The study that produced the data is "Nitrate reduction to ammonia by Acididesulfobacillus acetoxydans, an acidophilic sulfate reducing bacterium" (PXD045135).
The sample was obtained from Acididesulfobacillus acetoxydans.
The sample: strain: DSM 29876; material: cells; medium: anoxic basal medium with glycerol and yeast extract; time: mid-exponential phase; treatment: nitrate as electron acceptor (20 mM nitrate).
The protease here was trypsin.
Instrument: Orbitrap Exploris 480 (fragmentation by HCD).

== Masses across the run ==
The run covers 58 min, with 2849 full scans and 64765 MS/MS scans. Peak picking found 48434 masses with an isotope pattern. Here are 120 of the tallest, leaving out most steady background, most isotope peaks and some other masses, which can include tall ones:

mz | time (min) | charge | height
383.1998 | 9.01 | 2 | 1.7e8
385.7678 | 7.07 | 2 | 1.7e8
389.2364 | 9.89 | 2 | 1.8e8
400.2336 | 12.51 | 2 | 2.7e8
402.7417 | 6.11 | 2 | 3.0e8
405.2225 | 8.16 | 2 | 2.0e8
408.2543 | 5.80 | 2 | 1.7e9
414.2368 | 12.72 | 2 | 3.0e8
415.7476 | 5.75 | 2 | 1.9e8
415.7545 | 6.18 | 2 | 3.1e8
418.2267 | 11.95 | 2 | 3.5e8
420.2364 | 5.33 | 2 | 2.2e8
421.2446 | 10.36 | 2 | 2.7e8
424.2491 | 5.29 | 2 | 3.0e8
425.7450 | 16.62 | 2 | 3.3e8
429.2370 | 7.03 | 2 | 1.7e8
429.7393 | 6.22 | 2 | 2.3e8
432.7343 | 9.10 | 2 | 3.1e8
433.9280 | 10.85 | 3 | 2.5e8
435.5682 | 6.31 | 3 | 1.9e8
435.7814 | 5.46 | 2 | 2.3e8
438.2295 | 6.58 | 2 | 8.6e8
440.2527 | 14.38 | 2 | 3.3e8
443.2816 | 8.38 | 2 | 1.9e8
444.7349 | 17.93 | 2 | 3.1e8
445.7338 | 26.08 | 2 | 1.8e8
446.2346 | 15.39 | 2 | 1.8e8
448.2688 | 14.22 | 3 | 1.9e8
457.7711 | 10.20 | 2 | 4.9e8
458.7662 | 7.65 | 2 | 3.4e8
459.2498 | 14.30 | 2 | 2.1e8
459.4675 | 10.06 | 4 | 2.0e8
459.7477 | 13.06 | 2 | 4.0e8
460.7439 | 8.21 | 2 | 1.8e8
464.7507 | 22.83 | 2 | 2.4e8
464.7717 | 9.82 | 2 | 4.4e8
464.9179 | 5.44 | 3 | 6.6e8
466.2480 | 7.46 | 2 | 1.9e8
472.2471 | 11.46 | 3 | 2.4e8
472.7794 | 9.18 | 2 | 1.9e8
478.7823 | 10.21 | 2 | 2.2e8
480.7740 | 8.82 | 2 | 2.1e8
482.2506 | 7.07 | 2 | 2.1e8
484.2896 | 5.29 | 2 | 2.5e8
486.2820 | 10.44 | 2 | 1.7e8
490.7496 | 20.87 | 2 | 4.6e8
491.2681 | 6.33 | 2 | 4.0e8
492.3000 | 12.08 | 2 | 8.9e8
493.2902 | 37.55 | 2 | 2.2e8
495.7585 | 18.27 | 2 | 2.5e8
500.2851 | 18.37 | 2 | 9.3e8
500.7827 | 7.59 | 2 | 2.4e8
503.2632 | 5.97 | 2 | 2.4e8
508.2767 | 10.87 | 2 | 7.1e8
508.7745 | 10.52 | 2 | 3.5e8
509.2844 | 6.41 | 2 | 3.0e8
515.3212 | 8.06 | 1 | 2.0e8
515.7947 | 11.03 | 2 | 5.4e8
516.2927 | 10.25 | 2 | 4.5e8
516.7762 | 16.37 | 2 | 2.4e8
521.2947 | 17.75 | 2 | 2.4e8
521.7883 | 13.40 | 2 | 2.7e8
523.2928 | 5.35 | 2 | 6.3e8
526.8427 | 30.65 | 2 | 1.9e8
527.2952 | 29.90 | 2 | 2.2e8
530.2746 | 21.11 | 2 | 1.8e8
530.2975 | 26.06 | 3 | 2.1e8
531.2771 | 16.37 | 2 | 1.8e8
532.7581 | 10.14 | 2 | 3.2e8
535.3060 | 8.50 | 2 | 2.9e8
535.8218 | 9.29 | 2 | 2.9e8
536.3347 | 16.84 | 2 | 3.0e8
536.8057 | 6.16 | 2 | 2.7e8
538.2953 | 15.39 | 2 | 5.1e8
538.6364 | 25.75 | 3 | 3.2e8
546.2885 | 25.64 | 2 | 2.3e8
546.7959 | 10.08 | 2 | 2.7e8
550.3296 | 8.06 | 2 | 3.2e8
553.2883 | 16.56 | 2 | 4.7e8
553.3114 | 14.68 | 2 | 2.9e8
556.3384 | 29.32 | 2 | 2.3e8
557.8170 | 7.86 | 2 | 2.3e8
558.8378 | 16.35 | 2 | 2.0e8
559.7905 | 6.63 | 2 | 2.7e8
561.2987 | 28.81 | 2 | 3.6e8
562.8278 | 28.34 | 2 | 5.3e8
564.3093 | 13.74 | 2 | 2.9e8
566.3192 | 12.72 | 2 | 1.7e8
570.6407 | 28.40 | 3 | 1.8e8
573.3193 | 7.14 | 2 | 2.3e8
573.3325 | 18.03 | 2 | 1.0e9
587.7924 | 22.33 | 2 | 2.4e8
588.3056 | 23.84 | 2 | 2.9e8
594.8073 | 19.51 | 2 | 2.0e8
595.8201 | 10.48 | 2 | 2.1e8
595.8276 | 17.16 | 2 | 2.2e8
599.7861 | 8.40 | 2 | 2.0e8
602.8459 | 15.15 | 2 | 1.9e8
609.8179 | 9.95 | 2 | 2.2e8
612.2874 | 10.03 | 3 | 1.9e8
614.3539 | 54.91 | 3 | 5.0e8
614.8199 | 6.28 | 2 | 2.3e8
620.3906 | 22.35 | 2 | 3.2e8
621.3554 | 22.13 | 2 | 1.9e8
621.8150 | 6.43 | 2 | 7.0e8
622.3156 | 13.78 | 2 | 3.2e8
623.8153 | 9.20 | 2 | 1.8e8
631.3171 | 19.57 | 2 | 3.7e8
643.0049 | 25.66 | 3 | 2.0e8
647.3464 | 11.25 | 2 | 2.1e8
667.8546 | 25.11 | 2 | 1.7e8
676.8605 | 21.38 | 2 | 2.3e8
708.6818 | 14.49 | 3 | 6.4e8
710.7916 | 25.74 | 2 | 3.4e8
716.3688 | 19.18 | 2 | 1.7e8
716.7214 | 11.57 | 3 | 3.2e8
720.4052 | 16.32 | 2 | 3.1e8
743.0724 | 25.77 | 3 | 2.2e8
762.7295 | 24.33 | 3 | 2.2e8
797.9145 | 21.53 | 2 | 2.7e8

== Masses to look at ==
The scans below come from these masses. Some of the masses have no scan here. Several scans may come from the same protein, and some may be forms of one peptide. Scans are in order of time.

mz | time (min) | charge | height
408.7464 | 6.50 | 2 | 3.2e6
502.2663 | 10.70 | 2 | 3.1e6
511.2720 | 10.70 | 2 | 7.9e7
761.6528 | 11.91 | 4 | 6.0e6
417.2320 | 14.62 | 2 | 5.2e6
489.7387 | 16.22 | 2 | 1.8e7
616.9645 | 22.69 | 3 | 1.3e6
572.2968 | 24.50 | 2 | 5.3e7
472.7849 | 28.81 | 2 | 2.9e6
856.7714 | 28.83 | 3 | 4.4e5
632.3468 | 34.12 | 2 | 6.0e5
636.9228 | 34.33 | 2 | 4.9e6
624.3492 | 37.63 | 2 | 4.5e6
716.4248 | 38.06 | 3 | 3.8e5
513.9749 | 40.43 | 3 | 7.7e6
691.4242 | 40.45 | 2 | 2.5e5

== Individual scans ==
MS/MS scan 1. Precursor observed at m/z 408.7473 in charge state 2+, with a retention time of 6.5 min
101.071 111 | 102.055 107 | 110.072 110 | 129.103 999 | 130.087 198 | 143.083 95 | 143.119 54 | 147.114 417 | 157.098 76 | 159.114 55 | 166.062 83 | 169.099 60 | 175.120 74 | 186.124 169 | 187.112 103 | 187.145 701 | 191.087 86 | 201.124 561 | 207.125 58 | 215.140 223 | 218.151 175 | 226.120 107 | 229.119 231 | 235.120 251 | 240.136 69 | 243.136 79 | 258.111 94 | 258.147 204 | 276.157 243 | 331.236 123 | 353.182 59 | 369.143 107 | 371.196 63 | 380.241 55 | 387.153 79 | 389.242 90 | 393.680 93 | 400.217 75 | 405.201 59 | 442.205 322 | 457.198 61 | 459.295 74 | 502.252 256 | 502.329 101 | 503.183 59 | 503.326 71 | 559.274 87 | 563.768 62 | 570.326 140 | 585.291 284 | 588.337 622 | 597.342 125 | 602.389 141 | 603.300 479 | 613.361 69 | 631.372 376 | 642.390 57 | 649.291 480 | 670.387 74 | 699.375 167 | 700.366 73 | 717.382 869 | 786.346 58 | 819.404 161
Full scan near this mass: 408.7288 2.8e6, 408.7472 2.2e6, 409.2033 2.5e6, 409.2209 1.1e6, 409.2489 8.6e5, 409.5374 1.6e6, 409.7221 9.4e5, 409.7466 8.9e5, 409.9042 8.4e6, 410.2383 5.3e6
Proposed sequence: GKELLEK
Chance of being right: 95%
Marked peaks:
101.071 111 <unknown> | 102.055 107 <imm. E> | 110.072 110 <unknown> | 129.103 999 <y1-H2O> | 130.087 198 <y1-NH3> | 143.083 95 <unknown> | 143.119 54 <unknown> | 147.114 417 <y1> | 157.098 76 <unknown> | 159.114 55 <unknown> | 166.062 83 <unknown> | 169.099 60 <b2-NH3> | 175.120 74 <unknown> | 186.124 169 <b2> | 187.112 103 <unknown> | 187.145 701 <unknown> | 191.087 86 <unknown> | 201.124 561 <unknown> | 207.125 58 <unknown> | 215.140 223 <unknown> | 218.151 175 <unknown> | 226.120 107 <unknown> | 229.119 231 <unknown> | 235.120 251 <unknown> | 240.136 69 <unknown> | 243.136 79 <unknown> | 258.111 94 <unknown> | 258.147 204 <y2-H2O> | 276.157 243 <y2> | 331.236 123 <unknown> | 353.182 59 <unknown> | 369.143 107 <unknown> | 371.196 63 <unknown> | 380.241 55 <y6^2> | 387.153 79 <unknown> | 389.242 90 <y3> | 393.680 93 <unknown> | 400.217 75 <unknown> | 405.201 59 <unknown> | 442.205 322 <unknown> | 457.198 61 <unknown> | 459.295 74 <unknown> | 502.252 256 <unknown> | 502.329 101 <y4> | 503.183 59 <unknown> | 503.326 71 <unknown> | 559.274 87 <unknown> | 563.768 62 <unknown> | 570.326 140 <unknown> | 585.291 284 <unknown> | 588.337 622 <unknown> | 597.342 125 <unknown> | 602.389 141 <unknown> | 603.300 479 <unknown> | 613.361 69 <y5-H2O> | 631.372 376 <y5> | 642.390 57 <a6> | 649.291 480 <unknown> | 670.387 74 <b6> | 699.375 167 <unknown> | 700.366 73 <unknown> | 717.382 869 <unknown> | 786.346 58 <unknown> | 819.404 161 <unknown>

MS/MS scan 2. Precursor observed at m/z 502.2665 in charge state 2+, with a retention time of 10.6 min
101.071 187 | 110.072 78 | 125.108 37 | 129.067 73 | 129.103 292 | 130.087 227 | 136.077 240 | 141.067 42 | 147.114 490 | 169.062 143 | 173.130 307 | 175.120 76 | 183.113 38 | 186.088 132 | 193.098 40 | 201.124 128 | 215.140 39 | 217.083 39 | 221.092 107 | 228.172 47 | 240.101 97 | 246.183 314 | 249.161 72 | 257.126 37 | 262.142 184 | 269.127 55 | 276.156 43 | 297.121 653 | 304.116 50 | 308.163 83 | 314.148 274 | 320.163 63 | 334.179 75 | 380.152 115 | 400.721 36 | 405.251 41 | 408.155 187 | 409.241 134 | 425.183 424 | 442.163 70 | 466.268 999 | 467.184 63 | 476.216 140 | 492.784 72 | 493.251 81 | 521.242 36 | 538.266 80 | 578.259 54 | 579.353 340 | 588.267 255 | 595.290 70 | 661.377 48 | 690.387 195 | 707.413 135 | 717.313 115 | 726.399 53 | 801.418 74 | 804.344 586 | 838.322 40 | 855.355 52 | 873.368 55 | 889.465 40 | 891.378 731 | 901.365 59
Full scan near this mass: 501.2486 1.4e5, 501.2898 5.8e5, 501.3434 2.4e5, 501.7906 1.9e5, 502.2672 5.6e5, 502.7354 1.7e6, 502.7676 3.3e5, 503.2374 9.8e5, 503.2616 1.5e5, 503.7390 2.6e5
Proposed sequence: [-18.0106]-EGQQIGYVK
Chance of being right: 75%
Marked peaks:
101.071 187 <imm. Q> | 110.072 78 <unknown> | 125.108 37 <unknown> | 129.067 73 <unknown> | 129.103 292 <y1-H2O> | 130.087 227 <y1-NH3> | 136.077 240 <imm. Y> | 141.067 42 <a2> | 147.114 490 <y1> | 169.062 143 <b2> | 173.130 307 <unknown> | 175.120 76 <unknown> | 183.113 38 <unknown> | 186.088 132 <internal GQ> | 193.098 40 <internal GY-CO> | 201.124 128 <unknown> | 215.140 39 <unknown> | 217.083 39 <unknown> | 221.092 107 <internal GY> | 228.172 47 <y2-H2O> | 240.101 97 <unknown> | 246.183 314 <y2> | 249.161 72 <unknown> | 257.126 37 <internal QQ> | 262.142 184 <unknown> | 269.127 55 <a3> | 276.156 43 <unknown> | 297.121 653 <b3> | 304.116 50 <unknown> | 308.163 83 <unknown> | 314.148 274 <internal GQQ> | 320.163 63 <internal GYV> | 334.179 75 <internal IGY> | 380.152 115 <unknown> | 400.721 36 <unknown> | 405.251 41 <unknown> | 408.155 187 <b4-NH3> | 409.241 134 <unknown> | 425.183 424 <b4> | 442.163 70 <unknown> | 466.268 999 <y4> | 467.184 63 <unknown> | 476.216 140 <unknown> | 492.784 72 <unknown> | 493.251 81 <unknown> | 521.242 36 <b5-NH3> | 538.266 80 <b5> | 578.259 54 <b6-NH3> | 579.353 340 <y5> | 588.267 255 <unknown> | 595.290 70 <b6> | 661.377 48 <unknown> | 690.387 195 <y6-NH3> | 707.413 135 <y6> | 717.313 115 <unknown> | 726.399 53 <unknown> | 801.418 74 <unknown> | 804.344 586 <unknown> | 838.322 40 <unknown> | 855.355 52 <unknown> | 873.368 55 <unknown> | 889.465 40 <unknown> | 891.378 731 <unknown> | 901.365 59 <unknown>

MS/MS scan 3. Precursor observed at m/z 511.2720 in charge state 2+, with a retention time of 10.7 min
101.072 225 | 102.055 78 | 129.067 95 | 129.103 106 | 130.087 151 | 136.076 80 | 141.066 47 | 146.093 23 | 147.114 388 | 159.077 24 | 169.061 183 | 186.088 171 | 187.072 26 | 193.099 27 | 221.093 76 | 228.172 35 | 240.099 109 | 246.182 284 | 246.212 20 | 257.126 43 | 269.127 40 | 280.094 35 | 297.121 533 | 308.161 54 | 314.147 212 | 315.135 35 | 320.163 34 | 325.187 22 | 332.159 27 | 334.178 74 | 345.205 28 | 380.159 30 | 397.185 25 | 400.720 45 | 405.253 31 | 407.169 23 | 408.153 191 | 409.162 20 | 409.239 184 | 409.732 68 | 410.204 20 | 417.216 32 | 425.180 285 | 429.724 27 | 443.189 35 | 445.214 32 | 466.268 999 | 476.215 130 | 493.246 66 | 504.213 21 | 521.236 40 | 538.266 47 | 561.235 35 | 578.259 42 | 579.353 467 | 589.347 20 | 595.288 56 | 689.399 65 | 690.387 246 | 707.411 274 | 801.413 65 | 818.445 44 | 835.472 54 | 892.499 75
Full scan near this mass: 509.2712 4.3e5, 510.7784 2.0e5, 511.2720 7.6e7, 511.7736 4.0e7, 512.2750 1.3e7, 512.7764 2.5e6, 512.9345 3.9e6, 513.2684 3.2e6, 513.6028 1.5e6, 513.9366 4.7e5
Proposed sequence: EGQQIGYVK
Chance of being right: 99%
Marked peaks:
101.072 225 <imm. Q> | 102.055 78 <a1> | 129.067 95 <unknown> | 129.103 106 <y1-H2O> | 130.087 151 <y1-NH3> | 136.076 80 <imm. Y> | 141.066 47 <unknown> | 146.093 23 <unknown> | 147.114 388 <y1> | 159.077 24 <a2> | 169.061 183 <b2-H2O> | 186.088 171 <internal GQ> | 187.072 26 <b2> | 193.099 27 <internal GY-CO> | 221.093 76 <internal GY> | 228.172 35 <y2-H2O> | 240.099 109 <unknown> | 246.182 284 <y2> | 246.212 20 <unknown> | 257.126 43 <internal QQ> | 269.127 40 <unknown> | 280.094 35 <unknown> | 297.121 533 <b3-H2O> | 308.161 54 <unknown> | 314.147 212 <internal GQQ> | 315.135 35 <b3> | 320.163 34 <internal GYV> | 325.187 22 <unknown> | 332.159 27 <unknown> | 334.178 74 <internal IGY> | 345.205 28 <unknown> | 380.159 30 <unknown> | 397.185 25 <unknown> | 400.720 45 <unknown> | 405.253 31 <unknown> | 407.169 23 <unknown> | 408.153 191 <unknown> | 409.162 20 <unknown> | 409.239 184 <unknown> | 409.732 68 <unknown> | 410.204 20 <unknown> | 417.216 32 <unknown> | 425.180 285 <b4-H2O> | 429.724 27 <unknown> | 443.189 35 <b4> | 445.214 32 <unknown> | 466.268 999 <y4> | 476.215 130 <unknown> | 493.246 66 <unknown> | 504.213 21 <unknown> | 521.236 40 <unknown> | 538.266 47 <b5-H2O> | 561.235 35 <unknown> | 578.259 42 <unknown> | 579.353 467 <y5> | 589.347 20 <unknown> | 595.288 56 <b6-H2O> | 689.399 65 <unknown> | 690.387 246 <y6-NH3> | 707.411 274 <y6> | 801.413 65 <unknown> | 818.445 44 <y7-NH3> | 835.472 54 <y7> | 892.499 75 <y8>

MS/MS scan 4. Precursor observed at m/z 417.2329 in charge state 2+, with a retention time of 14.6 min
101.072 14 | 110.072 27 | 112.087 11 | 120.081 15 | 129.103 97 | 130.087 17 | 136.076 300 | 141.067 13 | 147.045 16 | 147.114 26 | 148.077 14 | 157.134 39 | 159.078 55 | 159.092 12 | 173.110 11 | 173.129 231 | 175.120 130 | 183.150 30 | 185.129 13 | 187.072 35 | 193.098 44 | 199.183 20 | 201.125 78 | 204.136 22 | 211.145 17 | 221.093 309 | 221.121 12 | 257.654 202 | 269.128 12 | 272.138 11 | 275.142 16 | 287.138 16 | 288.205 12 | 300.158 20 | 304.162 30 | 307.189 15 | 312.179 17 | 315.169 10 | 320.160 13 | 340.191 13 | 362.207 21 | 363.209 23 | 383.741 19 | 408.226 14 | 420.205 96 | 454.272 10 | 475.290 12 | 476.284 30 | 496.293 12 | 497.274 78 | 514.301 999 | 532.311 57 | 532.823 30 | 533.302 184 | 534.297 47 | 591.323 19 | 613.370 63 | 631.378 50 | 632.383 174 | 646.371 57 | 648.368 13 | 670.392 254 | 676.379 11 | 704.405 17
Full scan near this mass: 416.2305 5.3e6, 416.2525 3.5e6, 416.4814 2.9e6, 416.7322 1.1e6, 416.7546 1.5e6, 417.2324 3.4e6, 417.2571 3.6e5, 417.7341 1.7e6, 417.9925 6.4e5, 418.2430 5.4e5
Proposed sequence: YGVPIER
Chance of being right: 99%
Marked peaks:
101.072 14 <unknown> | 110.072 27 <unknown> | 112.087 11 <imm. R-NH3> | 120.081 15 <unknown> | 129.103 97 <unknown> | 130.087 17 <unknown> | 136.076 300 <imm. Y> | 141.067 13 <unknown> | 147.045 16 <unknown> | 147.114 26 <unknown> | 148.077 14 <unknown> | 157.134 39 <unknown> | 159.078 55 <unknown> | 159.092 12 <unknown> | 173.110 11 <unknown> | 173.129 231 <unknown> | 175.120 130 <y1> | 183.150 30 <internal PI-CO> | 185.129 13 <unknown> | 187.072 35 <unknown> | 193.098 44 <a2> | 199.183 20 <unknown> | 201.125 78 <unknown> | 204.136 22 <unknown> | 211.145 17 <internal PI> | 221.093 309 <b2> | 221.121 12 <unknown> | 257.654 202 <y4^2> | 269.128 12 <unknown> | 272.138 11 <unknown> | 275.142 16 <unknown> | 287.138 16 <y2-NH3> | 288.205 12 <unknown> | 300.158 20 <unknown> | 304.162 30 <y2> | 307.189 15 <y5^2> | 312.179 17 <unknown> | 315.169 10 <unknown> | 320.160 13 <b3> | 340.191 13 <internal PIE> | 362.207 21 <unknown> | 363.209 23 <unknown> | 383.741 19 <unknown> | 408.226 14 <p-H2O^2> | 420.205 96 <unknown> | 454.272 10 <unknown> | 475.290 12 <unknown> | 476.284 30 <unknown> | 496.293 12 <y4-H2O> | 497.274 78 <y4-NH3> | 514.301 999 <y4> | 532.311 57 <unknown> | 532.823 30 <unknown> | 533.302 184 <unknown> | 534.297 47 <unknown> | 591.323 19 <unknown> | 613.370 63 <y5> | 631.378 50 <unknown> | 632.383 174 <unknown> | 646.371 57 <unknown> | 648.368 13 <unknown> | 670.392 254 <y6> | 676.379 11 <unknown> | 704.405 17 <unknown>
Probably co-isolated: SLVGLGGTK [z=2] - y1 147.114, b2 201.125, y4 362.207, y5 475.290, y6 532.311, y7 631.378

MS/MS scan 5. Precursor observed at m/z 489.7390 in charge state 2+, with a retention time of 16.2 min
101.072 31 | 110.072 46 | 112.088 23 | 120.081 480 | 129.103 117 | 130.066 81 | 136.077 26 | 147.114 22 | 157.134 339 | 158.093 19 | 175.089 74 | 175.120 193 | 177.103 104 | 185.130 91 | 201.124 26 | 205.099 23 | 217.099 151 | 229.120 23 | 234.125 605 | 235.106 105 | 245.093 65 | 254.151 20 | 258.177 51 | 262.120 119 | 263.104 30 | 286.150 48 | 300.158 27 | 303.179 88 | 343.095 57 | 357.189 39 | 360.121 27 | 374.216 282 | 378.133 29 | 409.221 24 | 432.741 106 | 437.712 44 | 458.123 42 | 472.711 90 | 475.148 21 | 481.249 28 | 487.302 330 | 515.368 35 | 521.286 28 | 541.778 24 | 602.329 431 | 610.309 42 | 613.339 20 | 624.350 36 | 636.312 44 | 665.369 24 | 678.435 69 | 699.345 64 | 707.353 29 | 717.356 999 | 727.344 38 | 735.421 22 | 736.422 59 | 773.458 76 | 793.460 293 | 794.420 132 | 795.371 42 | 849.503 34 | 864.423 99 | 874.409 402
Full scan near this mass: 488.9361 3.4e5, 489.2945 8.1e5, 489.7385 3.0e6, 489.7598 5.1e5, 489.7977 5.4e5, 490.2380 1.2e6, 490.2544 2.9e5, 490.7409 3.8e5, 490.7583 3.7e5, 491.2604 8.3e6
Proposed sequence: NFDDLAQR
Chance of being right: 99%
Marked peaks:
101.072 31 <imm. Q> | 110.072 46 <unknown> | 112.088 23 <imm. R-NH3> | 120.081 480 <imm. F> | 129.103 117 <unknown> | 130.066 81 <unknown> | 136.077 26 <unknown> | 147.114 22 <unknown> | 157.134 339 <unknown> | 158.093 19 <y1-NH3> | 175.089 74 <unknown> | 175.120 193 <y1> | 177.103 104 <unknown> | 185.130 91 <unknown> | 201.124 26 <internal DL-CO> | 205.099 23 <unknown> | 217.099 151 <unknown> | 229.120 23 <internal DL> | 234.125 605 <a2> | 235.106 105 <unknown> | 245.093 65 <b2-NH3> | 254.151 20 <unknown> | 258.177 51 <unknown> | 262.120 119 <b2> | 263.104 30 <internal FD> | 286.150 48 <y2-NH3> | 300.158 27 <unknown> | 303.179 88 <y2> | 343.095 57 <unknown> | 357.189 39 <y3-NH3> | 360.121 27 <b3-NH3> | 374.216 282 <y3> | 378.133 29 <internal FDD> | 409.221 24 <unknown> | 432.741 106 <unknown> | 437.712 44 <unknown> | 458.123 42 <unknown> | 472.711 90 <unknown> | 475.148 21 <b4-NH3> | 481.249 28 <unknown> | 487.302 330 <y4> | 515.368 35 <unknown> | 521.286 28 <unknown> | 541.778 24 <unknown> | 602.329 431 <y5> | 610.309 42 <unknown> | 613.339 20 <unknown> | 624.350 36 <unknown> | 636.312 44 <unknown> | 665.369 24 <unknown> | 678.435 69 <unknown> | 699.345 64 <y6-H2O> | 707.353 29 <unknown> | 717.356 999 <y6> | 727.344 38 <unknown> | 735.421 22 <unknown> | 736.422 59 <unknown> | 773.458 76 <unknown> | 793.460 293 <unknown> | 794.420 132 <unknown> | 795.371 42 <unknown> | 849.503 34 <unknown> | 864.423 99 <y7> | 874.409 402 <unknown>
Probably co-isolated: AIDYLRVK [z=2] - y1 147.114, b2 185.130, b3 300.158, y4 515.368, y5 678.435, y6 793.460

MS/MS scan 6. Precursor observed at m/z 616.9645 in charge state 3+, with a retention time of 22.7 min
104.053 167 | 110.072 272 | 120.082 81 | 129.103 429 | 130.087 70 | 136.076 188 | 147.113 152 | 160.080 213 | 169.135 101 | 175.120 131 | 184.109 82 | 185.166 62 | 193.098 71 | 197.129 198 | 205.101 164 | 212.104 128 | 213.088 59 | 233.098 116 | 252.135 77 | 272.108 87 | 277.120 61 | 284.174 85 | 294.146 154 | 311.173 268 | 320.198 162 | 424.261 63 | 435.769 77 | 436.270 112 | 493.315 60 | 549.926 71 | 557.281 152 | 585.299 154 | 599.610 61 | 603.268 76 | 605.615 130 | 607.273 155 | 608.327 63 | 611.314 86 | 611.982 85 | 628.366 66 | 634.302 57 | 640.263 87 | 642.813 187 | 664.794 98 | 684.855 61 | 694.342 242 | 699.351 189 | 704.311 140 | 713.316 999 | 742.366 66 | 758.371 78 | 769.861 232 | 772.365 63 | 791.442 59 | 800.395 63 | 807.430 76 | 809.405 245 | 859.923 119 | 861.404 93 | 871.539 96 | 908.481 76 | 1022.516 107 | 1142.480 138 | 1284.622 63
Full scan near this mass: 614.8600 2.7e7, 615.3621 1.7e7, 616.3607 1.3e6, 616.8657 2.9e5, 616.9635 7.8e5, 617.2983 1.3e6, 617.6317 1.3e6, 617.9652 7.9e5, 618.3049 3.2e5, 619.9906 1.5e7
Proposed sequence: NPVIPDASGHDEWFHK
Chance of being right: 99%
Marked peaks:
104.053 167 <unknown> | 110.072 272 <imm. H> | 120.082 81 <imm. F> | 129.103 429 <y1-H2O> | 130.087 70 <y1-NH3> | 136.076 188 <unknown> | 147.113 152 <y1> | 160.080 213 <unknown> | 169.135 101 <unknown> | 175.120 131 <unknown> | 184.109 82 <a2> | 185.166 62 <unknown> | 193.098 71 <unknown> | 197.129 198 <unknown> | 205.101 164 <unknown> | 212.104 128 <b2> | 213.088 59 <unknown> | 233.098 116 <unknown> | 252.135 77 <unknown> | 272.108 87 <unknown> | 277.120 61 <unknown> | 284.174 85 <y2> | 294.146 154 <b3-NH3> | 311.173 268 <b3> | 320.198 162 <unknown> | 424.261 63 <b4> | 435.769 77 <unknown> | 436.270 112 <unknown> | 493.315 60 <unknown> | 549.926 71 <unknown> | 557.281 152 <unknown> | 585.299 154 <unknown> | 599.610 61 <unknown> | 603.268 76 <unknown> | 605.615 130 <unknown> | 607.273 155 <y10^2> | 608.327 63 <unknown> | 611.314 86 <unknown> | 611.982 85 <unknown> | 628.366 66 <unknown> | 634.302 57 <unknown> | 640.263 87 <unknown> | 642.813 187 <unknown> | 664.794 98 <y11^2> | 684.855 61 <unknown> | 694.342 242 <unknown> | 699.351 189 <unknown> | 704.311 140 <y12-H2O^2> | 713.316 999 <y12^2> | 742.366 66 <unknown> | 758.371 78 <unknown> | 769.861 232 <y13^2> | 772.365 63 <unknown> | 791.442 59 <unknown> | 800.395 63 <unknown> | 807.430 76 <unknown> | 809.405 245 <unknown> | 859.923 119 <unknown> | 861.404 93 <y6> | 871.539 96 <unknown> | 908.481 76 <unknown> | 1022.516 107 <unknown> | 1142.480 138 <unknown> | 1284.622 63 <unknown>
Probably co-isolated: MTGYLDFNTLHSTHGR [z=3] - y1 175.120, b2 233.098, y5 557.281, y6 694.342, y7 807.430, y8 908.481, y9 1022.516, y11 1284.622

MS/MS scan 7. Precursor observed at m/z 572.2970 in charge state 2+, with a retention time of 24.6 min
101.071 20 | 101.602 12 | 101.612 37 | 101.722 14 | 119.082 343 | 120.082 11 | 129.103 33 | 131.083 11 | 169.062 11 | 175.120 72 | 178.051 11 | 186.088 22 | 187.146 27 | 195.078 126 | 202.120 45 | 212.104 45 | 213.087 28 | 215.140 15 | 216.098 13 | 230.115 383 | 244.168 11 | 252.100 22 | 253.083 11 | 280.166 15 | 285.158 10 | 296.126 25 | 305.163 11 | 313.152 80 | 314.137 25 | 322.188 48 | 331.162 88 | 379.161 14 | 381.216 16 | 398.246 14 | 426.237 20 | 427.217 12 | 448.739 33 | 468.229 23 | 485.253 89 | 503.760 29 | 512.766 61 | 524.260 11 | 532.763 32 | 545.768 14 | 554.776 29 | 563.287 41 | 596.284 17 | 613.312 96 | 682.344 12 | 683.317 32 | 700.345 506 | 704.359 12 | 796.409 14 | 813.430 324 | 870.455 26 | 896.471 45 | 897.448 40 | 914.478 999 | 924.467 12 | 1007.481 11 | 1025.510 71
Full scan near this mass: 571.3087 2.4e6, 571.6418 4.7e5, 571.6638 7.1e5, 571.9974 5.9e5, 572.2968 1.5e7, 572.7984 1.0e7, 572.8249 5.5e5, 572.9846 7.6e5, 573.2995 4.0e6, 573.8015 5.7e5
Proposed sequence: TQTLSQYFR
Chance of being right: 99%
Marked peaks:
101.071 20 <imm. Q> | 101.602 12 <unknown> | 101.612 37 <unknown> | 101.722 14 <unknown> | 119.082 343 <unknown> | 120.082 11 <imm. F> | 129.103 33 <unknown> | 131.083 11 <unknown> | 169.062 11 <unknown> | 175.120 72 <y1> | 178.051 11 <unknown> | 186.088 22 <unknown> | 187.146 27 <internal TL-CO> | 195.078 126 <unknown> | 202.120 45 <a2> | 212.104 45 <b2-H2O> | 213.087 28 <b2-NH3> | 215.140 15 <internal TL> | 216.098 13 <internal SQ> | 230.115 383 <b2> | 244.168 11 <unknown> | 252.100 22 <unknown> | 253.083 11 <unknown> | 280.166 15 <unknown> | 285.158 10 <unknown> | 296.126 25 <unknown> | 305.163 11 <y2-NH3> | 313.152 80 <b3-H2O> | 314.137 25 <b3-NH3> | 322.188 48 <y2> | 331.162 88 <b3> | 379.161 14 <internal SQY> | 381.216 16 <unknown> | 398.246 14 <unknown> | 426.237 20 <b4-H2O> | 427.217 12 <b4-NH3> | 448.739 33 <y7-H2O^2> | 468.229 23 <y3-NH3> | 485.253 89 <y3> | 503.760 29 <unknown> | 512.766 61 <y8-H2O^2> | 524.260 11 <unknown> | 532.763 32 <unknown> | 545.768 14 <unknown> | 554.776 29 <unknown> | 563.287 41 <p-H2O^2> | 596.284 17 <y4-NH3> | 613.312 96 <y4> | 682.344 12 <unknown> | 683.317 32 <y5-NH3> | 700.345 506 <y5> | 704.359 12 <unknown> | 796.409 14 <y6-NH3> | 813.430 324 <y6> | 870.455 26 <unknown> | 896.471 45 <y7-H2O> | 897.448 40 <y7-NH3> | 914.478 999 <y7> | 924.467 12 <unknown> | 1007.481 11 <unknown> | 1025.510 71 <y8-NH3>

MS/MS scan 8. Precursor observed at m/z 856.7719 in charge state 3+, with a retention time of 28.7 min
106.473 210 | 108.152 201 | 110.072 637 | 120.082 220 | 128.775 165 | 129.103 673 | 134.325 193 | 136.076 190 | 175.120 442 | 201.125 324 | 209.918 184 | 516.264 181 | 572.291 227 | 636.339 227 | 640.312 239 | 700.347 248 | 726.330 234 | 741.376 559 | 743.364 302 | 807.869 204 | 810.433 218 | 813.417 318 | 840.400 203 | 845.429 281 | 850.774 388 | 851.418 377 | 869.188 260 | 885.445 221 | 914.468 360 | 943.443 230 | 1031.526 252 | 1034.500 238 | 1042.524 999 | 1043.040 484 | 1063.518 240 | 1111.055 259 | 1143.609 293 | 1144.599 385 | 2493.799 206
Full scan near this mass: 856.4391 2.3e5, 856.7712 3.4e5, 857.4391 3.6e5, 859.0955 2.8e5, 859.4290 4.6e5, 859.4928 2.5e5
Relative to scan 7, the neutral mass is about 1424.71 Da heavier. Shared peaks include that scan's y1, y5, y6 and y7.
Proposed sequence: SFLHSTSHLASEKTQTLSQYFR
Chance of being right: 90%
Marked peaks:
106.473 210 <unknown> | 108.152 201 <unknown> | 110.072 637 <imm. H> | 120.082 220 <imm. F> | 128.775 165 <unknown> | 129.103 673 <unknown> | 134.325 193 <unknown> | 136.076 190 <imm. Y> | 175.120 442 <y1> | 201.125 324 <internal LS> | 209.918 184 <unknown> | 516.264 181 <unknown> | 572.291 227 <b5> | 636.339 227 <y10^2> | 640.312 239 <b12-H2O^2> | 700.347 248 <y5> | 726.330 234 <unknown> | 741.376 559 <unknown> | 743.364 302 <unknown> | 807.869 204 <unknown> | 810.433 218 <unknown> | 813.417 318 <y6> | 840.400 203 <unknown> | 845.429 281 <unknown> | 850.774 388 <p-H2O^3> | 851.418 377 <unknown> | 869.188 260 <unknown> | 885.445 221 <unknown> | 914.468 360 <y7> | 943.443 230 <unknown> | 1031.526 252 <unknown> | 1034.500 238 <unknown> | 1042.524 999 <y8> | 1043.040 484 <unknown> | 1063.518 240 <b10-H2O> | 1111.055 259 <y19^2> | 1143.609 293 <unknown> | 1144.599 385 <unknown> | 2493.799 206 <unknown>

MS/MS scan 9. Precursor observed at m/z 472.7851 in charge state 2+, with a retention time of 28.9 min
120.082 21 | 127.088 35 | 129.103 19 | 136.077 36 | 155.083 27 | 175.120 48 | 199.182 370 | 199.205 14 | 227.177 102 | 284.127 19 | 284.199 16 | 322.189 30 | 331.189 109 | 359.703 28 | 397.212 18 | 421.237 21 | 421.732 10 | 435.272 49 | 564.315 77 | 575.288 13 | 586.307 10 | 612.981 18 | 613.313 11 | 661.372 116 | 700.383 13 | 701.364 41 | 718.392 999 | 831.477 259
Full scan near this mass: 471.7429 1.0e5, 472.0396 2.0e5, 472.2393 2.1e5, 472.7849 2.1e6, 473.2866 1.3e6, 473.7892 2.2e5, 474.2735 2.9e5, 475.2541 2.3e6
Proposed sequence: ILGPELFR
Chance of being right: 99%
Marked peaks:
120.082 21 <imm. F> | 127.088 35 <internal GP-CO> | 129.103 19 <unknown> | 136.077 36 <unknown> | 155.083 27 <internal GP> | 175.120 48 <y1> | 199.182 370 <a2> | 199.205 14 <unknown> | 227.177 102 <b2> | 284.127 19 <internal GPE> | 284.199 16 <b3> | 322.189 30 <y2> | 331.189 109 <y5^2> | 359.703 28 <y6^2> | 397.212 18 <internal LGPE> | 421.237 21 <unknown> | 421.732 10 <unknown> | 435.272 49 <y3> | 564.315 77 <y4> | 575.288 13 <unknown> | 586.307 10 <unknown> | 612.981 18 <unknown> | 613.313 11 <unknown> | 661.372 116 <y5> | 700.383 13 <y6-H2O> | 701.364 41 <y6-NH3> | 718.392 999 <y6> | 831.477 259 <y7>

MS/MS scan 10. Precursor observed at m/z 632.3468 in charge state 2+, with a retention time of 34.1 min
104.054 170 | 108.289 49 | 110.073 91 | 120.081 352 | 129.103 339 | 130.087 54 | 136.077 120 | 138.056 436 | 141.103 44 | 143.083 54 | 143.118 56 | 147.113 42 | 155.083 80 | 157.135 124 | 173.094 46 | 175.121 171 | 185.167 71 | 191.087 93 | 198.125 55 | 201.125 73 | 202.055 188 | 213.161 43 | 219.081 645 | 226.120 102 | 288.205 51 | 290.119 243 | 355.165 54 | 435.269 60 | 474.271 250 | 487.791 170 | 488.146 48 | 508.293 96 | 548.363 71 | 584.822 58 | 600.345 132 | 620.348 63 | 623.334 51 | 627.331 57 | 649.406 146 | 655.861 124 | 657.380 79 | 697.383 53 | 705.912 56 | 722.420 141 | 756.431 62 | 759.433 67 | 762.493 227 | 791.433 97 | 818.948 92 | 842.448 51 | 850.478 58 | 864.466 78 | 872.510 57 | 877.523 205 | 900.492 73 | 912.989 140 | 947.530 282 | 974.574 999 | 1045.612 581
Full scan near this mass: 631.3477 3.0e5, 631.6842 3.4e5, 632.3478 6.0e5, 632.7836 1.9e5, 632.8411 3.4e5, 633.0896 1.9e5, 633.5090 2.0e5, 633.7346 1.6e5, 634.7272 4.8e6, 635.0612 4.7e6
Proposed sequence: AM[+15.9949]APDLTLFIR
Chance of being right: 99%
Marked peaks:
104.054 170 <imm. M> | 108.289 49 <unknown> | 110.073 91 <unknown> | 120.081 352 <imm. F> | 129.103 339 <unknown> | 130.087 54 <unknown> | 136.077 120 <unknown> | 138.056 436 <unknown> | 141.103 44 <unknown> | 143.083 54 <unknown> | 143.118 56 <unknown> | 147.113 42 <unknown> | 155.083 80 <b2-CH4SO> | 157.135 124 <unknown> | 173.094 46 <unknown> | 175.121 171 <y1> | 185.167 71 <unknown> | 191.087 93 <a2> | 198.125 55 <unknown> | 201.125 73 <unknown> | 202.055 188 <unknown> | 213.161 43 <unknown> | 219.081 645 <b2> | 226.120 102 <b3-CH4SO> | 288.205 51 <y2> | 290.119 243 <b3> | 355.165 54 <unknown> | 435.269 60 <unknown> | 474.271 250 <unknown> | 487.791 170 <y8^2> | 488.146 48 <unknown> | 508.293 96 <unknown> | 548.363 71 <y4> | 584.822 58 <unknown> | 600.345 132 <p-CH4SO^2> | 620.348 63 <unknown> | 623.334 51 <unknown> | 627.331 57 <unknown> | 649.406 146 <y5> | 655.861 124 <unknown> | 657.380 79 <unknown> | 697.383 53 <unknown> | 705.912 56 <unknown> | 722.420 141 <unknown> | 756.431 62 <unknown> | 759.433 67 <unknown> | 762.493 227 <y6> | 791.433 97 <unknown> | 818.948 92 <unknown> | 842.448 51 <unknown> | 850.478 58 <unknown> | 864.466 78 <unknown> | 872.510 57 <unknown> | 877.523 205 <y7> | 900.492 73 <unknown> | 912.989 140 <unknown> | 947.530 282 <unknown> | 974.574 999 <y8> | 1045.612 581 <y9>

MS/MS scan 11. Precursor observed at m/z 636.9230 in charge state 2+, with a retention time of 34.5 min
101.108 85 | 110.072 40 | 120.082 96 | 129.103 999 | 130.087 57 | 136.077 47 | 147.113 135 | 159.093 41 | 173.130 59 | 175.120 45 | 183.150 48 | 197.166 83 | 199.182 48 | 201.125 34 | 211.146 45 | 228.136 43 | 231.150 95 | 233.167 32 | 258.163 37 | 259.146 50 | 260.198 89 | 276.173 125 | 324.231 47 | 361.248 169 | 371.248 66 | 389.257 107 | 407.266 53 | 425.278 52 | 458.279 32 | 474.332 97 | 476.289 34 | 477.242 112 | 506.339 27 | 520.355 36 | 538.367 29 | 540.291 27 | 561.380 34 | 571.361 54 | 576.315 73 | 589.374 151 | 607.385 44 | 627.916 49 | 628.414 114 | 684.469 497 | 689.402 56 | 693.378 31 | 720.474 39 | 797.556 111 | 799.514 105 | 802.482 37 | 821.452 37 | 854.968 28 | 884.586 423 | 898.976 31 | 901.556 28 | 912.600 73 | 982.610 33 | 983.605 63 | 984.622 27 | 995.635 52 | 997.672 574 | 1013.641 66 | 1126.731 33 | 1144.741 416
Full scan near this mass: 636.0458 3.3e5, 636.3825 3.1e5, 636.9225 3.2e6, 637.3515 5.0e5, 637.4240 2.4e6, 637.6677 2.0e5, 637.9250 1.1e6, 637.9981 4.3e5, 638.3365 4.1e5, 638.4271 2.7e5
Proposed sequence: KFLSLPIITLK
Chance of being right: 99%
Marked peaks:
101.108 85 <a1> | 110.072 40 <unknown> | 120.082 96 <imm. F> | 129.103 999 <y1-H2O> | 130.087 57 <y1-NH3> | 136.077 47 <unknown> | 147.113 135 <y1> | 159.093 41 <unknown> | 173.130 59 <unknown> | 175.120 45 <unknown> | 183.150 48 <internal LP-CO> | 197.166 83 <unknown> | 199.182 48 <unknown> | 201.125 34 <unknown> | 211.146 45 <internal LP> | 228.136 43 <unknown> | 231.150 95 <unknown> | 233.167 32 <unknown> | 258.163 37 <b2-H2O> | 259.146 50 <b2-NH3> | 260.198 89 <y2> | 276.173 125 <b2> | 324.231 47 <internal LPI> | 361.248 169 <y3> | 371.248 66 <b3-H2O> | 389.257 107 <b3> | 407.266 53 <unknown> | 425.278 52 <internal PIIT> | 458.279 32 <b4-H2O> | 474.332 97 <y4> | 476.289 34 <b4> | 477.242 112 <unknown> | 506.339 27 <unknown> | 520.355 36 <unknown> | 538.367 29 <internal PIITL> | 540.291 27 <unknown> | 561.380 34 <a5> | 571.361 54 <b5-H2O> | 576.315 73 <unknown> | 589.374 151 <b5> | 607.385 44 <unknown> | 627.916 49 <p-H2O^2> | 628.414 114 <p-NH3^2> | 684.469 497 <y6> | 689.402 56 <unknown> | 693.378 31 <unknown> | 720.474 39 <unknown> | 797.556 111 <y7> | 799.514 105 <b7> | 802.482 37 <unknown> | 821.452 37 <unknown> | 854.968 28 <unknown> | 884.586 423 <y8> | 898.976 31 <unknown> | 901.556 28 <unknown> | 912.600 73 <b8> | 982.610 33 <unknown> | 983.605 63 <unknown> | 984.622 27 <unknown> | 995.635 52 <b9-H2O> | 997.672 574 <y9> | 1013.641 66 <b9> | 1126.731 33 <b10> | 1144.741 416 <y10>
Probably co-isolated: LSWQDIHQVILVGGSTR [z=3] - y1 175.120, b2 201.125, y5 477.242, y6 576.315, y7 689.402, y8 802.482, y9 901.556

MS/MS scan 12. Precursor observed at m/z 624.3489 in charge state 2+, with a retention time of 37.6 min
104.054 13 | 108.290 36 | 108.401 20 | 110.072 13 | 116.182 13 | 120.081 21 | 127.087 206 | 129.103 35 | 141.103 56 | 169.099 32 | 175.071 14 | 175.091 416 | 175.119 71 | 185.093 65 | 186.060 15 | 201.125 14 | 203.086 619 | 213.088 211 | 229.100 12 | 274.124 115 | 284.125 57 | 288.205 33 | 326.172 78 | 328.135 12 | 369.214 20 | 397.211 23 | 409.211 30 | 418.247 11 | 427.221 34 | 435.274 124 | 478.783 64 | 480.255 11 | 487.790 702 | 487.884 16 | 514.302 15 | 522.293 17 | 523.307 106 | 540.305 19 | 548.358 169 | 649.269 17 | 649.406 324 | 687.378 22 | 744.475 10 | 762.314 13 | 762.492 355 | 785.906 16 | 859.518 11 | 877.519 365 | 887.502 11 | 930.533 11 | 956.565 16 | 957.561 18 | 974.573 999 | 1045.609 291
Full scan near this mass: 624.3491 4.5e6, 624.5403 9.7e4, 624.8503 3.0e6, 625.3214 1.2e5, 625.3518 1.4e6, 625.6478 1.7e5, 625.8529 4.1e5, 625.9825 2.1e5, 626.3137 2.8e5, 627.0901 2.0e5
Against scan 10, this peptide measures about 16.00 Da lighter. Shared peaks include that scan's y2, y4, y5, y6, y7, y8, y8^2 and y9. Moved by the same mass: that scan's b2 to 203.086, b3 to 274.124.
Proposed sequence: AMAPDLTLFIR
Chance of being right: 99%
Marked peaks:
104.054 13 <imm. M> | 108.290 36 <unknown> | 108.401 20 <unknown> | 110.072 13 <unknown> | 116.182 13 <unknown> | 120.081 21 <imm. F> | 127.087 206 <unknown> | 129.103 35 <unknown> | 141.103 56 <internal AP-CO> | 169.099 32 <internal AP> | 175.071 14 <unknown> | 175.091 416 <a2> | 175.119 71 <y1> | 185.093 65 <internal PD-CO> | 186.060 15 <unknown> | 201.125 14 <unknown> | 203.086 619 <b2> | 213.088 211 <internal PD> | 229.100 12 <unknown> | 274.124 115 <b3> | 284.125 57 <internal APD> | 288.205 33 <y2> | 326.172 78 <internal PDL> | 328.135 12 <unknown> | 369.214 20 <unknown> | 397.211 23 <internal APDL> | 409.211 30 <unknown> | 418.247 11 <y3-NH3> | 427.221 34 <internal PDLT> | 435.274 124 <y3> | 478.783 64 <y8-H2O^2> | 480.255 11 <unknown> | 487.790 702 <y8^2> | 487.884 16 <unknown> | 514.302 15 <y9-H2O^2> | 522.293 17 <unknown> | 523.307 106 <y9^2> | 540.305 19 <internal PDLTL> | 548.358 169 <y4> | 649.269 17 <unknown> | 649.406 324 <y5> | 687.378 22 <internal PDLTLF> | 744.475 10 <y6-H2O> | 762.314 13 <unknown> | 762.492 355 <y6> | 785.906 16 <unknown> | 859.518 11 <unknown> | 877.519 365 <y7> | 887.502 11 <unknown> | 930.533 11 <unknown> | 956.565 16 <y8-H2O> | 957.561 18 <y8-H2O isotope> | 974.573 999 <y8> | 1045.609 291 <y9>

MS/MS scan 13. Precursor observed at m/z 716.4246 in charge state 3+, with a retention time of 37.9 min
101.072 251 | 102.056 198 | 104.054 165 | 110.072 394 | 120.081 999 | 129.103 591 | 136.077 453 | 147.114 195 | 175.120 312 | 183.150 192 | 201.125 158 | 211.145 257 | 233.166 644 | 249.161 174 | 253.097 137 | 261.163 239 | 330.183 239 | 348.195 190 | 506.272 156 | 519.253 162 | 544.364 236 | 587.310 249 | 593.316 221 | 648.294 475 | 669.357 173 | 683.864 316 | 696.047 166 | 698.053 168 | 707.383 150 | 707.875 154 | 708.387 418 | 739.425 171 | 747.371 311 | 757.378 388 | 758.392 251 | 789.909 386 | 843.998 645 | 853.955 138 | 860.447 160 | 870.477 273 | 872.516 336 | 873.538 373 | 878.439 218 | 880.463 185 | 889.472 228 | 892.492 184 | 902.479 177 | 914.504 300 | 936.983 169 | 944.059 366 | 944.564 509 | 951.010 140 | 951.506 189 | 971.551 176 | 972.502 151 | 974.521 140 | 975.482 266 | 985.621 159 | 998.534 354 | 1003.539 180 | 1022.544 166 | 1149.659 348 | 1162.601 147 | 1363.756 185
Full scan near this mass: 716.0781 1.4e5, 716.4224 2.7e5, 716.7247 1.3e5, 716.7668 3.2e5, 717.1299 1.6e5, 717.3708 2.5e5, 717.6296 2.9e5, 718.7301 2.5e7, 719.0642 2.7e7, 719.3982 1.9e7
Proposed sequence: FLSLPIITLKEGQQIGYVK
Chance of being right: 90%
Marked peaks:
101.072 251 <imm. Q> | 102.056 198 <imm. E> | 104.054 165 <unknown> | 110.072 394 <unknown> | 120.081 999 <imm. F> | 129.103 591 <y1-H2O> | 136.077 453 <imm. Y> | 147.114 195 <y1> | 175.120 312 <unknown> | 183.150 192 <unknown> | 201.125 158 <unknown> | 211.145 257 <unknown> | 233.166 644 <a2> | 249.161 174 <unknown> | 253.097 137 <unknown> | 261.163 239 <b2> | 330.183 239 <b3-H2O> | 348.195 190 <b3> | 506.272 156 <unknown> | 519.253 162 <unknown> | 544.364 236 <unknown> | 587.310 249 <unknown> | 593.316 221 <unknown> | 648.294 475 <unknown> | 669.357 173 <unknown> | 683.864 316 <unknown> | 696.047 166 <unknown> | 698.053 168 <unknown> | 707.383 150 <unknown> | 707.875 154 <unknown> | 708.387 418 <unknown> | 739.425 171 <unknown> | 747.371 311 <unknown> | 757.378 388 <unknown> | 758.392 251 <unknown> | 789.909 386 <unknown> | 843.998 645 <y15^2> | 853.955 138 <unknown> | 860.447 160 <unknown> | 870.477 273 <unknown> | 872.516 336 <unknown> | 873.538 373 <unknown> | 878.439 218 <unknown> | 880.463 185 <unknown> | 889.472 228 <unknown> | 892.492 184 <y8> | 902.479 177 <unknown> | 914.504 300 <unknown> | 936.983 169 <unknown> | 944.059 366 <y17^2> | 944.564 509 <y17^2 isotope> | 951.010 140 <unknown> | 951.506 189 <unknown> | 971.551 176 <unknown> | 972.502 151 <unknown> | 974.521 140 <unknown> | 975.482 266 <unknown> | 985.621 159 <unknown> | 998.534 354 <unknown> | 1003.539 180 <unknown> | 1022.544 166 <unknown> | 1149.659 348 <unknown> | 1162.601 147 <unknown> | 1363.756 185 <y12>
Probably co-isolated: RGETLEALQYLTNLAVAKR [z=3] - y1 175.120, y5 544.364, b8 870.477, y9 985.621, b9 998.534

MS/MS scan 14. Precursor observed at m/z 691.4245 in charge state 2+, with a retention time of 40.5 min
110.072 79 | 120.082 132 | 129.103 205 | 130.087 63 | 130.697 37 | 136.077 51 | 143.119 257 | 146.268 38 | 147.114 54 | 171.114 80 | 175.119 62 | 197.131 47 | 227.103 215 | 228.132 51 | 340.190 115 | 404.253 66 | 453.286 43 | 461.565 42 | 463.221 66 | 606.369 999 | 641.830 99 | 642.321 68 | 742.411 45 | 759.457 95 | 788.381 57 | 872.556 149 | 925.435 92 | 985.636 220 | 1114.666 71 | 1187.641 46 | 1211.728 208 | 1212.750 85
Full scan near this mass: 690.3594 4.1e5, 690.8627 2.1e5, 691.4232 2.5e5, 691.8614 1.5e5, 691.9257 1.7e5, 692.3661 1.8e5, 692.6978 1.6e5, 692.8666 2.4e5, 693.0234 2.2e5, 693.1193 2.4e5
Proposed sequence: GIPELLELLKEK
Chance of being right: 99%
Marked peaks:
110.072 79 <unknown> | 120.082 132 <unknown> | 129.103 205 <y1-H2O> | 130.087 63 <y1-NH3> | 130.697 37 <unknown> | 136.077 51 <unknown> | 143.119 257 <a2> | 146.268 38 <unknown> | 147.114 54 <y1> | 171.114 80 <b2> | 175.119 62 <unknown> | 197.131 47 <unknown> | 227.103 215 <internal PE> | 228.132 51 <unknown> | 340.190 115 <internal IPE> | 404.253 66 <y3> | 453.286 43 <unknown> | 461.565 42 <unknown> | 463.221 66 <unknown> | 606.369 999 <y10^2> | 641.830 99 <unknown> | 642.321 68 <unknown> | 742.411 45 <unknown> | 759.457 95 <y6> | 788.381 57 <unknown> | 872.556 149 <y7> | 925.435 92 <unknown> | 985.636 220 <y8> | 1114.666 71 <y9> | 1187.641 46 <unknown> | 1211.728 208 <y10> | 1212.750 85 <unknown>

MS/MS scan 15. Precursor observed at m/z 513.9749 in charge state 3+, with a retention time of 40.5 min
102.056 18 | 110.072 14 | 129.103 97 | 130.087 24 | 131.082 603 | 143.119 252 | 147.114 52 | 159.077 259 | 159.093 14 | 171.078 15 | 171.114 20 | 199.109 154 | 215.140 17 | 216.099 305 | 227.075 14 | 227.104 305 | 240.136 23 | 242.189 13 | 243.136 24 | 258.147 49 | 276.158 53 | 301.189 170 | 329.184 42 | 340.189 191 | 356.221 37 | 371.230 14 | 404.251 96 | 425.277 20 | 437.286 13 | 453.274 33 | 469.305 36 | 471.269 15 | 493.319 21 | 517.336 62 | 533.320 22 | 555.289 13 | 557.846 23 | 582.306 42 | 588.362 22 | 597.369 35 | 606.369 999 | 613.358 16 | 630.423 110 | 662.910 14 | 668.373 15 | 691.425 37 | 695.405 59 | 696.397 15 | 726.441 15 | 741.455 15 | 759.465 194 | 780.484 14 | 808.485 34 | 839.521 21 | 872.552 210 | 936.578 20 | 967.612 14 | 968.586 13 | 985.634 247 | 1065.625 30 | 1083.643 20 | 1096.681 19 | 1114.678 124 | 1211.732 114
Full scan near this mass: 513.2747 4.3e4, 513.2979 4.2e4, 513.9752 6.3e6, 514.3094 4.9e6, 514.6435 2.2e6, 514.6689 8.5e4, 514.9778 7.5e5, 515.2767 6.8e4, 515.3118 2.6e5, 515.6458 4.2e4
Compared with scan 14, this peptide measures about 158.07 Da heavier. The two peak together, so the shorter may have broken off the longer in the ion source. The peaks in common include scan 14's y1, y3, y6, y7, y8, y9, y10 and y10^2. Shifted by that mass: scan 14's b2 to 329.184 (b4 here).
Proposed sequence: SAGIPELLELLKEK
Chance of being right: 99%
Marked peaks:
102.056 18 <imm. E> | 110.072 14 <unknown> | 129.103 97 <y1-H2O> | 130.087 24 <y1-NH3> | 131.082 603 <a2> | 143.119 252 <internal GI-CO> | 147.114 52 <y1> | 159.077 259 <b2> | 159.093 14 <unknown> | 171.078 15 <unknown> | 171.114 20 <internal GI> | 199.109 154 <internal PE-CO> | 215.140 17 <internal EL-CO> | 216.099 305 <b3> | 227.075 14 <unknown> | 227.104 305 <internal PE> | 240.136 23 <unknown> | 242.189 13 <internal LK> | 243.136 24 <internal EL> | 258.147 49 <y2-H2O> | 276.158 53 <y2> | 301.189 170 <a4> | 329.184 42 <b4> | 340.189 191 <internal IPE> | 356.221 37 <internal ELL> | 371.230 14 <y6-H2O^2> | 404.251 96 <y3> | 425.277 20 <unknown> | 437.286 13 <unknown> | 453.274 33 <internal IPEL> | 469.305 36 <internal LLEL> | 471.269 15 <unknown> | 493.319 21 <y8^2> | 517.336 62 <y4> | 533.320 22 <unknown> | 555.289 13 <unknown> | 557.846 23 <y9^2> | 582.306 42 <unknown> | 588.362 22 <unknown> | 597.369 35 <y10-H2O^2> | 606.369 999 <y10^2> | 613.358 16 <unknown> | 630.423 110 <y5> | 662.910 14 <y11^2> | 668.373 15 <unknown> | 691.425 37 <y12^2> | 695.405 59 <internal PELLEL> | 696.397 15 <unknown> | 726.441 15 <unknown> | 741.455 15 <y6-H2O> | 759.465 194 <y6> | 780.484 14 <unknown> | 808.485 34 <unknown> | 839.521 21 <unknown> | 872.552 210 <y7> | 936.578 20 <unknown> | 967.612 14 <unknown> | 968.586 13 <unknown> | 985.634 247 <y8> | 1065.625 30 <unknown> | 1083.643 20 <unknown> | 1096.681 19 <unknown> | 1114.678 124 <y9> | 1211.732 114 <y10>

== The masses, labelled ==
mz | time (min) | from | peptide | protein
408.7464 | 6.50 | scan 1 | GKELLEK | Homeodomain-like (A0A8S0XVC5)
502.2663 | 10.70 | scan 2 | [-18.0106]-EGQQIGYVK (uncertain) | PRC-barrel domain protein (A0A8S0VVP1), if the peptide is right
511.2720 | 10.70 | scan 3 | EGQQIGYVK | PRC-barrel domain protein (A0A8S0VVP1)
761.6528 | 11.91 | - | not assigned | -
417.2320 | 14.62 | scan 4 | YGVPIER | Transcriptional regulator (A0ABM9REX9)
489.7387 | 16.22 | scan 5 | NFDDLAQR | tmk
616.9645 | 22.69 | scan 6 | NPVIPDASGHDEWFHK | Uncharacterized protein (A0A8S0WY30)
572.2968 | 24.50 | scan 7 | TQTLSQYFR | PRC-barrel domain protein (A0A8S0VVP1)
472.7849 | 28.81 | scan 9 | ILGPELFR | Transcriptional regulator (A0ABM9REX9)
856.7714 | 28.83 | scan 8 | SFLHSTSHLASEKTQTLSQYFR | PRC-barrel domain protein (A0A8S0VVP1)
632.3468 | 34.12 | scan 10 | AM[+15.9949]APDLTLFIR | tmk
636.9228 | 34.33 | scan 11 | KFLSLPIITLK | PRC-barrel domain protein (A0A8S0VVP1)
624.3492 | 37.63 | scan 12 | AMAPDLTLFIR | tmk
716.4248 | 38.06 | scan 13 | FLSLPIITLKEGQQIGYVK | PRC-barrel domain protein (A0A8S0VVP1)
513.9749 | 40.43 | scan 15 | SAGIPELLELLKEK | PRC-barrel domain protein (A0A8S0VVP1)
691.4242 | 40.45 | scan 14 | GIPELLELLKEK | PRC-barrel domain protein (A0A8S0VVP1)

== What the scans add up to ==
- Scans 3, 7, 8, 11, 13, 14 and 15: 7 peptides of PRC-barrel domain protein (DEACI_0527, A0A8S0VVP1). These scans cover residues 6-25, 77-90 and 177-198 of its 256 residues. Scan 2 may belong here too.
- Scans 4 and 9: 2 peptides of Transcriptional regulator (DEACI_2473, A0ABM9REX9). These scans cover residues 132-139 and 286-292 of its 455 residues.
- Scans 5, 10 and 12: 2 peptides of Thymidylate kinase (tmk, A0A8S0XWQ5). These scans cover residues 130-140 and 172-179 of its 216 residues.